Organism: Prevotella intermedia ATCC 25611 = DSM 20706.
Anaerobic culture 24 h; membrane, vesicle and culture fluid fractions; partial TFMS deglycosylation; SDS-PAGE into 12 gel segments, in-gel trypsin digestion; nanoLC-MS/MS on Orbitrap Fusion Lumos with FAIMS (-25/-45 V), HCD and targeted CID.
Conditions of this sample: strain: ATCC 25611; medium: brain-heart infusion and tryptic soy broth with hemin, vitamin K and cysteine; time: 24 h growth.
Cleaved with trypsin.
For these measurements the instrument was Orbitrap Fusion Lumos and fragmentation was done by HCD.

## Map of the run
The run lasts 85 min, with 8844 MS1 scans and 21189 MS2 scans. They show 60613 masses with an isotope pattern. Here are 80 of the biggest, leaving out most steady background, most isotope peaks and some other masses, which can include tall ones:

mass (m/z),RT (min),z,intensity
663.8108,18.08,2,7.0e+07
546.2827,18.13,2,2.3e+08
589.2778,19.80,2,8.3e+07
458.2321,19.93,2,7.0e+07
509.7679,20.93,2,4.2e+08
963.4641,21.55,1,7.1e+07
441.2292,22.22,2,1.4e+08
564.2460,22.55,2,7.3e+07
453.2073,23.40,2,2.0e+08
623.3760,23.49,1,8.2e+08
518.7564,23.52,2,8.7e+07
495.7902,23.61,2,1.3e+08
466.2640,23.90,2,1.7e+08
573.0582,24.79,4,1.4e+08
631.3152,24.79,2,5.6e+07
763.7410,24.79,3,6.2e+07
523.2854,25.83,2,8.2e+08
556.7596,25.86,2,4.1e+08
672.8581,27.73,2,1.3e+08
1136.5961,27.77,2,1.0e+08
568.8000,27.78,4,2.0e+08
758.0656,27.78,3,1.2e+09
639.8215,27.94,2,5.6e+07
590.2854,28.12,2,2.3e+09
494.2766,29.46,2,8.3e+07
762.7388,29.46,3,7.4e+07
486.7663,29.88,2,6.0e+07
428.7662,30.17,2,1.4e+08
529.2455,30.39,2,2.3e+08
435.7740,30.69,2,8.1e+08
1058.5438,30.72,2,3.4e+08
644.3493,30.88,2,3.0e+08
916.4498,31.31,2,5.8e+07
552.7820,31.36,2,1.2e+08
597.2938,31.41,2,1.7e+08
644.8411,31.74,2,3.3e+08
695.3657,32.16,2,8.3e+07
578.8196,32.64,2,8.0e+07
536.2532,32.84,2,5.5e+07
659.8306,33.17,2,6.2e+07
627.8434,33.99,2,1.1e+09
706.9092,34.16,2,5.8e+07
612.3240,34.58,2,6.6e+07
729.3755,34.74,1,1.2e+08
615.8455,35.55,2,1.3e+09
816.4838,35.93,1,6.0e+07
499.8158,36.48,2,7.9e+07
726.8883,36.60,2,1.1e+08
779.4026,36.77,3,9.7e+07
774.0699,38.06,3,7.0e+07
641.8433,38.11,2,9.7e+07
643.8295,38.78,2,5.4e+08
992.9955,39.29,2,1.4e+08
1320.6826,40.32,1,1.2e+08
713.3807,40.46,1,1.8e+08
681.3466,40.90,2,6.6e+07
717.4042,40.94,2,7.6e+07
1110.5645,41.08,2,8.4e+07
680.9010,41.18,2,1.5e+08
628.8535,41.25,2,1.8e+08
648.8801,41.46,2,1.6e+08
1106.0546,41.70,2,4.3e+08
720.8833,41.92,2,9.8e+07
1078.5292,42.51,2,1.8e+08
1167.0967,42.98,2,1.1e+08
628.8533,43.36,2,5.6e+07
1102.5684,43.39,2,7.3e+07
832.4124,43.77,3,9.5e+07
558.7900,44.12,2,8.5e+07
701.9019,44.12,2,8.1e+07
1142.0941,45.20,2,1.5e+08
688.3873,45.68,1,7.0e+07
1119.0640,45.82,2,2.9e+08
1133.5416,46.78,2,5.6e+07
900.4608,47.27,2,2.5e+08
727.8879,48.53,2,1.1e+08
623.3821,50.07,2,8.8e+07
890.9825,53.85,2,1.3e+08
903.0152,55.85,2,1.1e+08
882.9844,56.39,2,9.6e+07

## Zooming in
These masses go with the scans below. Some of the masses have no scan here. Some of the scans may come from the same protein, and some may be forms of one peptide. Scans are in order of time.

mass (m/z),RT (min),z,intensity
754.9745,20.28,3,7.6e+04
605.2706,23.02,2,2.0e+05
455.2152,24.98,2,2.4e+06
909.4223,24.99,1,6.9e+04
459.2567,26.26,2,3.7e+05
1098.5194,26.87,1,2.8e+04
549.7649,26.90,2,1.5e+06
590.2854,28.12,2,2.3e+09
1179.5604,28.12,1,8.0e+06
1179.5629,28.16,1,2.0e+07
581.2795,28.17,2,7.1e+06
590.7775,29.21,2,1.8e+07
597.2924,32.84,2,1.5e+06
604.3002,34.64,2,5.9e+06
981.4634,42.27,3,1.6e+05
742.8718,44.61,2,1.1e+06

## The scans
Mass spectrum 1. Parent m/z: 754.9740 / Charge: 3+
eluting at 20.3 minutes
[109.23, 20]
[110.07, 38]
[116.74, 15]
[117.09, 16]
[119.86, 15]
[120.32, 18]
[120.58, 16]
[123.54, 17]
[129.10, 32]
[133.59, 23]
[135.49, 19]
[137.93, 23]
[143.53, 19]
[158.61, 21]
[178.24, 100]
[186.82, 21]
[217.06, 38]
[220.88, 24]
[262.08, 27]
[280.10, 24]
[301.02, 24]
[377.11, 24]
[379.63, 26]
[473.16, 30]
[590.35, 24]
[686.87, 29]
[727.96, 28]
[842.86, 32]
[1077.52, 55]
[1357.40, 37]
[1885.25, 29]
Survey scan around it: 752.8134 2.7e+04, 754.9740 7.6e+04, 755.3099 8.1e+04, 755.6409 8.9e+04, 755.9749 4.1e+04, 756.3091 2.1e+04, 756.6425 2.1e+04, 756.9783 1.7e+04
Sequence: M(+15.99)NDTTM(+15.99)HYC(+57.02)PGC(+57.02)SHGVVHK
Posterior probability: 60%
Ions assigned: [(110.07, "imm(H)"), (129.10, "y1-H2O"), (262.08, "b2"), (377.11, "b3"), (842.86, "y14++"), (1077.52, "y10")]

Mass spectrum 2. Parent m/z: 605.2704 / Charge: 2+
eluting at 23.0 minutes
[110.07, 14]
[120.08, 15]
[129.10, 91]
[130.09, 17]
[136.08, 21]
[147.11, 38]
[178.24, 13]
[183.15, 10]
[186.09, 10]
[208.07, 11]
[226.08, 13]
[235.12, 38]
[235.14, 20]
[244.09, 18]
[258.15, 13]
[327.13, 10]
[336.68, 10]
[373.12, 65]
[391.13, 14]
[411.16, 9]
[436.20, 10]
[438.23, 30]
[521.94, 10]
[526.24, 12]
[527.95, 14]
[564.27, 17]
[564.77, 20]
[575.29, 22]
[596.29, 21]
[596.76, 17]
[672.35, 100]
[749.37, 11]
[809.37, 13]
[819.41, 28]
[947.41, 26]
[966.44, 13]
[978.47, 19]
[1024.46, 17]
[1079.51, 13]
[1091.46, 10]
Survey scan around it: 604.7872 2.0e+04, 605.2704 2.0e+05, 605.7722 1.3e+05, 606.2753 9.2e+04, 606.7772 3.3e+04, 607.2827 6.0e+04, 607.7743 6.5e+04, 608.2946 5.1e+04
Sequence: ENM(+15.99)FPHYQK
Posterior probability: 99%
Ions assigned: [(110.07, "imm(H)"), (120.08, "imm(F)"), (129.10, "y1-H2O"), (130.09, "y1-NH3"), (136.08, "imm(Y)"), (147.11, "y1"), (226.08, "b2-H2O"), (235.12, "int(PH)"), (244.09, "b2"), (258.15, "y2-NH3"), (327.13, "b3-CH4SO"), (336.68, "y5++"), (373.12, "b3-H2O"), (391.13, "b3"), (438.23, "y3"), (526.24, "int(PHYQ)"), (575.29, "y4"), (672.35, "y5"), (819.41, "y6"), (966.44, "y7")]

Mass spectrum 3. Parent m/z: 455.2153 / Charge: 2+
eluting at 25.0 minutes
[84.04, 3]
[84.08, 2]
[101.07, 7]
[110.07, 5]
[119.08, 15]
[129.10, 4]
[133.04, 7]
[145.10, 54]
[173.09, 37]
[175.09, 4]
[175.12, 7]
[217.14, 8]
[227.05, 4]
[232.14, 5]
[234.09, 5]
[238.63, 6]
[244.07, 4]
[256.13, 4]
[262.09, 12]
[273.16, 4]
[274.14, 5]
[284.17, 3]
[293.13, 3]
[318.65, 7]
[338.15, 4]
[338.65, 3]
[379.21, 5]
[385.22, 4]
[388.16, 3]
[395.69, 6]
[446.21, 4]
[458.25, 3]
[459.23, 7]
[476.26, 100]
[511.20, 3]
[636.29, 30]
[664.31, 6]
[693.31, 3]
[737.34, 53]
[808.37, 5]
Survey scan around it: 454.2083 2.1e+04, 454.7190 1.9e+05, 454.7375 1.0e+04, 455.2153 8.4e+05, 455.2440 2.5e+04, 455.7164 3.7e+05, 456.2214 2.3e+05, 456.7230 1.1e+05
Sequence: TATC(+57.02)PFGR
Posterior probability: 99%
Ions assigned: [(133.04, "imm(C(cam))"), (145.10, "a2"), (173.09, "b2"), (175.12, "y1"), (232.14, "y2"), (234.09, "int(TC(+57.02)-CO)"), (238.63, "y4++"), (244.07, "int(TC(+57.02)-H2O)"), (256.13, "b3-H2O"), (262.09, "int(TC(+57.02))"), (274.14, "b3"), (318.65, "y5++"), (379.21, "y3"), (395.69, "y7-H2O++"), (446.21, "p-H2O++"), (458.25, "y4-H2O"), (459.23, "y4-NH3"), (476.26, "y4"), (636.29, "y5"), (737.34, "y6"), (808.37, "y7")]

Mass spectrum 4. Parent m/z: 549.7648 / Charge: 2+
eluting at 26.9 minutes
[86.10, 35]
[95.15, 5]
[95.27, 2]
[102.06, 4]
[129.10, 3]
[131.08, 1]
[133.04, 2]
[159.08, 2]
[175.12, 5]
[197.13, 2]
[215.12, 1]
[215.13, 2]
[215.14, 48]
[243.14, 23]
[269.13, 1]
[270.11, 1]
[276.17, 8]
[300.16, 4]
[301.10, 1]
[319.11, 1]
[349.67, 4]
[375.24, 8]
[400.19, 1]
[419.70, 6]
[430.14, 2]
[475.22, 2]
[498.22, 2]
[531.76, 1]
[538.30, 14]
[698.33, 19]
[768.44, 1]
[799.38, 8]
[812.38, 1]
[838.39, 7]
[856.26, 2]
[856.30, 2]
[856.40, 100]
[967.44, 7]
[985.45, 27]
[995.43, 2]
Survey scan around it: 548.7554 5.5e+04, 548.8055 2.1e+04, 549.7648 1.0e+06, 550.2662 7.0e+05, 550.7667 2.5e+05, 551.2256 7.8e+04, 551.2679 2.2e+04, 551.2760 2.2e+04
Sequence: LEGTC(+57.02)YVTR
Posterior probability: 99%
Ions assigned: [(86.10, "imm(L/I)"), (102.06, "imm(E)"), (131.08, "int(GT-CO)"), (133.04, "imm(C(cam))"), (159.08, "int(GT)"), (175.12, "y1"), (215.14, "a2"), (243.14, "b2"), (276.17, "y2"), (300.16, "b3"), (301.10, "int(GTC(+57.02)-H2O)"), (319.11, "int(GTC(+57.02))"), (349.67, "y5++"), (375.24, "y3"), (400.19, "y6++"), (419.70, "y7-H2O++"), (538.30, "y4"), (698.33, "y5"), (799.38, "y6"), (838.39, "y7-H2O"), (856.40, "y7"), (967.44, "y8-H2O"), (985.45, "y8")]

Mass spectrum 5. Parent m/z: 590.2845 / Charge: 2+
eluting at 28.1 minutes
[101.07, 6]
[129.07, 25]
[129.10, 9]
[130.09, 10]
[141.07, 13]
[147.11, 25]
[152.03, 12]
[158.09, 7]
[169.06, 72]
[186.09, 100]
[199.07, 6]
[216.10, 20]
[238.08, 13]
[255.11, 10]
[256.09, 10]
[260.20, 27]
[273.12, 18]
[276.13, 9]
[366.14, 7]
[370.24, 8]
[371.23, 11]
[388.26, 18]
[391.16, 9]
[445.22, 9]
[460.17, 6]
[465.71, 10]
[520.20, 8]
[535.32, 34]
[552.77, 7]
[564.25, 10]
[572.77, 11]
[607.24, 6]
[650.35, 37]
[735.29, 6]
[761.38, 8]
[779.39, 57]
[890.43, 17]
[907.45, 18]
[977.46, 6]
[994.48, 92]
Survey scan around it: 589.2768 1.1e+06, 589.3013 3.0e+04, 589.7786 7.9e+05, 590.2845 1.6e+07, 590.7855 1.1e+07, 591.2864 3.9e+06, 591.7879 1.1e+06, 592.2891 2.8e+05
Sequence: GQSQEDFQLK
Posterior probability: 99%
Ions assigned: [(101.07, "imm(Q)"), (129.10, "y1-H2O"), (130.09, "y1-NH3"), (147.11, "y1"), (158.09, "a2"), (169.06, "b2-NH3"), (186.09, "b2"), (216.10, "int(QS)"), (255.11, "b3-H2O"), (256.09, "b3-NH3"), (260.20, "y2"), (273.12, "b3"), (276.13, "int(FQ)"), (370.24, "y3-H2O"), (371.23, "y3-NH3"), (388.26, "y3"), (391.16, "int(DFQ)"), (445.22, "y7-H2O++"), (460.17, "int(SQED)"), (520.20, "int(QEDF)"), (535.32, "y4"), (552.77, "y9-H2O++"), (650.35, "y5"), (761.38, "y6-H2O"), (779.39, "y6"), (890.43, "y7-NH3"), (907.45, "y7"), (977.46, "y8-NH3"), (994.48, "y8")]

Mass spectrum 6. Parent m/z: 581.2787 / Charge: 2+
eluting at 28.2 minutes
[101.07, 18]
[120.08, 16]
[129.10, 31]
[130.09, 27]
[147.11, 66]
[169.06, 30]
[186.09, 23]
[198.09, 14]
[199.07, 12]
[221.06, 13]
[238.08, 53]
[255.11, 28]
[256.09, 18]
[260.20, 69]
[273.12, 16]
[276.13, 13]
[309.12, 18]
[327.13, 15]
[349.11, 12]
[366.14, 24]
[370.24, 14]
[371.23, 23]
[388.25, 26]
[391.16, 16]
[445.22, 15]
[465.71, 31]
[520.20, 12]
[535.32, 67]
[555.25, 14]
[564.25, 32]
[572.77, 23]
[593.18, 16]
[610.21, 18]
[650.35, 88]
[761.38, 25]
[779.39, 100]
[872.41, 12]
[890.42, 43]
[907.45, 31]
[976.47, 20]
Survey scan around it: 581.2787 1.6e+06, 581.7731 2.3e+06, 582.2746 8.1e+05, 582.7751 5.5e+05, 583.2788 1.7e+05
Relative to scan 5, this peptide measures about 18.01 Da lighter. The peaks in common include scan 5's b2, y1, y2, y3, y4, y5, y6 and y7. Shifted by that mass: that scan's b3 to 255.11, y8 to 976.47.
Sequence: GQS(-18.01)QEDFQLK
Posterior probability: 60%
Other possibilities: GQSQE(-18.01)DFQLK, probability 15%
Same sequence; the site is what is uncertain.
Ions assigned, taking the likeliest candidate: [(101.07, "imm(Q)"), (120.08, "imm(F)"), (129.10, "y1-H2O"), (130.09, "y1-NH3"), (147.11, "y1"), (169.06, "b2-NH3"), (186.09, "b2"), (198.09, "int(QS(-18.01))"), (238.08, "b3-NH3"), (255.11, "b3"), (260.20, "y2"), (276.13, "int(FQ)"), (309.12, "int(S(-18.01)QE-H2O)"), (327.13, "int(S(-18.01)QE)"), (366.14, "b4-NH3"), (370.24, "y3-H2O"), (371.23, "y3-NH3"), (388.25, "y3"), (391.16, "int(DFQ)"), (445.22, "y7-H2O++"), (520.20, "int(QEDF)"), (535.32, "y4"), (572.77, "p-NH3++"), (610.21, "b6-NH3"), (650.35, "y5"), (761.38, "y6-H2O"), (779.39, "y6"), (890.42, "y7-NH3"), (907.45, "y7"), (976.47, "y8")]

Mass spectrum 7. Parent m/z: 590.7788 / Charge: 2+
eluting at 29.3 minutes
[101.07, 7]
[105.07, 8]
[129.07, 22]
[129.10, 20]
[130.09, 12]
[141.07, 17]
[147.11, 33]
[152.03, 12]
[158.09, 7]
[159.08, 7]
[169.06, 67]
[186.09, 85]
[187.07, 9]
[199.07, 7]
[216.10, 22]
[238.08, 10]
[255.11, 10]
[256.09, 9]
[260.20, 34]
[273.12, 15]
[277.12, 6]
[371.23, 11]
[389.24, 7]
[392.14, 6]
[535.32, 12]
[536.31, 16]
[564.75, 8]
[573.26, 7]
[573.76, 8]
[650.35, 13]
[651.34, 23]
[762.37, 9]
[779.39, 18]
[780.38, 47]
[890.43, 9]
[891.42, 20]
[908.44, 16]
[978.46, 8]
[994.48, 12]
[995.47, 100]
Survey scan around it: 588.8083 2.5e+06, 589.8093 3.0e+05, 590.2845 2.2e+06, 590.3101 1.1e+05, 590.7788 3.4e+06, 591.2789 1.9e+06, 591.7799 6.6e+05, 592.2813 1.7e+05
Compared with scan 5, this peptide measures about 0.99 Da heavier. The peaks in common include that scan's b2, b3, y1 and y2. Moved by the same mass: that scan's y3 to 389.24, y4 to 536.31, y5 to 651.34, y6 to 780.38, y7 to 908.44.
Sequence: GQSQEDFQ(+0.98)LK
Posterior probability: 98%
Ions assigned: [(101.07, "imm(Q)"), (129.10, "y1-H2O"), (130.09, "y1-NH3"), (147.11, "y1"), (158.09, "a2"), (169.06, "b2-NH3"), (186.09, "b2"), (216.10, "int(QS)"), (255.11, "b3-H2O"), (256.09, "b3-NH3"), (260.20, "y2"), (273.12, "b3"), (277.12, "int(FQ(+0.98))"), (371.23, "y3-H2O"), (389.24, "y3"), (392.14, "int(EDF)"), (536.31, "y4"), (651.34, "y5"), (762.37, "y6-H2O"), (780.38, "y6"), (890.43, "y7-H2O"), (891.42, "y7-NH3"), (908.44, "y7"), (978.46, "y8-NH3"), (995.47, "y8")]

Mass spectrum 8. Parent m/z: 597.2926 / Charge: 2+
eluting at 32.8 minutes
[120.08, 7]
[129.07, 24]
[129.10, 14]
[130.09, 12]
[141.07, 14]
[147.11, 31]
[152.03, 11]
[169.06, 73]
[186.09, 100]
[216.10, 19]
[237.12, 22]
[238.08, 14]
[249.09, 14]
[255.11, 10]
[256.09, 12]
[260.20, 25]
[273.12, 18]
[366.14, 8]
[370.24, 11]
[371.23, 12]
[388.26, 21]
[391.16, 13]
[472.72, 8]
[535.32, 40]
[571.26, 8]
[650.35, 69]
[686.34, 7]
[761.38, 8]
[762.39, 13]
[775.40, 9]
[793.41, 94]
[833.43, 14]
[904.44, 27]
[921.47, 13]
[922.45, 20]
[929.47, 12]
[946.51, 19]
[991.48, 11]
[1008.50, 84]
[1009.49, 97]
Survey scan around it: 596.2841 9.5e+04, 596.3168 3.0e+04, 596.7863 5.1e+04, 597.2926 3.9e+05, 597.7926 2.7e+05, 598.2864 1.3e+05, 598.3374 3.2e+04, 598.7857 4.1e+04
Against scan 5, the neutral mass is about 14.02 Da heavier. Recurring here: scan 5's b2, b3, y1, y2, y3, y4 and y5. Shifted by that mass: that scan's y6 to 793.41, y7 to 921.47, y8 to 1008.50.
Sequence: GQSQE(+14.02)DFQLK
Posterior probability: 90%
Ions assigned: [(120.08, "imm(F)"), (129.10, "y1-H2O"), (130.09, "y1-NH3"), (147.11, "y1"), (169.06, "b2-NH3"), (186.09, "b2"), (216.10, "int(QS)"), (255.11, "b3-H2O"), (256.09, "b3-NH3"), (260.20, "y2"), (273.12, "b3"), (370.24, "y3-H2O"), (371.23, "y3-NH3"), (388.26, "y3"), (391.16, "int(DFQ)"), (535.32, "y4"), (650.35, "y5"), (775.40, "y6-H2O"), (793.41, "y6"), (904.44, "y7-NH3"), (921.47, "y7"), (991.48, "y8-NH3"), (1008.50, "y8")]

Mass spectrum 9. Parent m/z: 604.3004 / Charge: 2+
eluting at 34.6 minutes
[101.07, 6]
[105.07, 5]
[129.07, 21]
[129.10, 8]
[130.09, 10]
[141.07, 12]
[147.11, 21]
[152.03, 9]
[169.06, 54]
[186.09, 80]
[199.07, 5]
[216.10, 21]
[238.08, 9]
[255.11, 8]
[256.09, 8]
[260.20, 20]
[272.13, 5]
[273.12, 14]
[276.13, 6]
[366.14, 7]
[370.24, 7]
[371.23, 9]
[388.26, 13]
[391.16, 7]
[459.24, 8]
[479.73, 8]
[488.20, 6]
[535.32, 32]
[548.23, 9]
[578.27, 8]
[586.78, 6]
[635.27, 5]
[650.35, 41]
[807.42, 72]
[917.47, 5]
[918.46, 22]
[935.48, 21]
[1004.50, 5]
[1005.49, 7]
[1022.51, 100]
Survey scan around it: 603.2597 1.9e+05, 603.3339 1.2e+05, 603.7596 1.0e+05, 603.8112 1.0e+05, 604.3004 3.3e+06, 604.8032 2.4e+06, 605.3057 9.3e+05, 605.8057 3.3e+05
Sequence: unknown

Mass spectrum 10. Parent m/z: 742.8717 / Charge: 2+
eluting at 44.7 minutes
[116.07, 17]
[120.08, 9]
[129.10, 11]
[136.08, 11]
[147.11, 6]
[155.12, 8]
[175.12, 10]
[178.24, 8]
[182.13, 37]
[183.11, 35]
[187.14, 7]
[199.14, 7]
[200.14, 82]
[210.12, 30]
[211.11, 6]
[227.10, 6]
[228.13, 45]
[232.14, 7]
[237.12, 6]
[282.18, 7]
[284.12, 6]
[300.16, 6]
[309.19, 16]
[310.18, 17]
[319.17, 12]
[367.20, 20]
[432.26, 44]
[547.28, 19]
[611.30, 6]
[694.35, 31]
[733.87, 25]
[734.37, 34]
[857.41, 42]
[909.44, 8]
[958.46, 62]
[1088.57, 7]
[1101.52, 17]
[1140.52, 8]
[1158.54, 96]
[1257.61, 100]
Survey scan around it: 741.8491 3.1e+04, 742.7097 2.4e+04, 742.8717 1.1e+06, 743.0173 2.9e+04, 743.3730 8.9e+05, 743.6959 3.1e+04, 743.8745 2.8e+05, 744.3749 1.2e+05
Sequence: QVVGE(+14.02)TYFDLSGR
Posterior probability: 90%
Ions assigned: [(120.08, "imm(F)"), (136.08, "imm(Y)"), (175.12, "y1"), (199.14, "int(VV)"), (200.14, "a2"), (210.12, "b2-H2O"), (211.11, "b2-NH3"), (228.13, "b2"), (232.14, "y2"), (300.16, "int(VGE(+14.02))"), (309.19, "b3-H2O"), (310.18, "b3-NH3"), (319.17, "y3"), (367.20, "b4-NH3"), (432.26, "y4"), (547.28, "y5"), (611.30, "b6-NH3"), (694.35, "y6"), (733.87, "p-H2O++"), (734.37, "p-H2O++ M+1"), (857.41, "y7"), (958.46, "y8"), (1101.52, "y9"), (1140.52, "y10-H2O"), (1158.54, "y10"), (1257.61, "y11")]

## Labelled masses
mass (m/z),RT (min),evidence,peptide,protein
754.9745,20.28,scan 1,M(+15.99)NDTTM(+15.99)HYC(+57.02)PGC(+57.02)SHGVVHK (uncertain),"2-oxoglutarate oxidoreductase (A0A246ETB7), if the peptide is right"
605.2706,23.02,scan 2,ENM(+15.99)FPHYQK,2-oxoglutarate oxidoreductase (A0A246ETB7)
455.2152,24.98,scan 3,TATC(+57.02)PFGR,2-oxoglutarate oxidoreductase (A0A246ETB7)
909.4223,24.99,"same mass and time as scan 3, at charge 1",TATC(+57.02)PFGR,2-oxoglutarate oxidoreductase (A0A246ETB7)
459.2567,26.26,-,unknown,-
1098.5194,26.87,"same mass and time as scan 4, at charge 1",LEGTC(+57.02)YVTR,2-oxoglutarate oxidoreductase (A0A246ETB7)
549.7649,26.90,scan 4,LEGTC(+57.02)YVTR,2-oxoglutarate oxidoreductase (A0A246ETB7)
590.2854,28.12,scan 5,GQSQEDFQLK,Lipocalin-like domain-containing protein (A0A2A6EC39)
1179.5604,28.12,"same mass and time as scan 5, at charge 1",GQSQEDFQLK,Lipocalin-like domain-containing protein (A0A2A6EC39)
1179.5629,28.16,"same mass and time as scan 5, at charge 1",GQSQEDFQLK,Lipocalin-like domain-containing protein (A0A2A6EC39)
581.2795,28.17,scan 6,GQS(-18.01)QEDFQLK (uncertain),"Lipocalin-like domain-containing protein (A0A2A6EC39), if the peptide is right"
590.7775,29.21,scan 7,GQSQEDFQ(+0.98)LK,Lipocalin-like domain-containing protein (A0A2A6EC39)
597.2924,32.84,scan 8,GQSQE(+14.02)DFQLK,Lipocalin-like domain-containing protein (A0A2A6EC39)
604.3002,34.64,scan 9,unknown,-
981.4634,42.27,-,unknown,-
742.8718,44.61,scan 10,QVVGE(+14.02)TYFDLSGR,Lipocalin-like domain-containing protein (A0A2A6EC39)

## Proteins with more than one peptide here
- Scans 2, 3 and 4: 3 peptides of 2-oxoglutarate oxidoreductase (CTI18_08800, A0A246ETB7). These scans cover residues 151-158, 176-184 and 239-247 of its 256 residues. Scan 1 may belong here too.
- Scans 5, 7, 8 and 10: 2 peptides of Lipocalin-like domain-containing protein (CLI71_10670, A0A2A6EC39). These scans cover residues 173-182 and 220-232 of its 262 residues. Scan 6 may belong here too.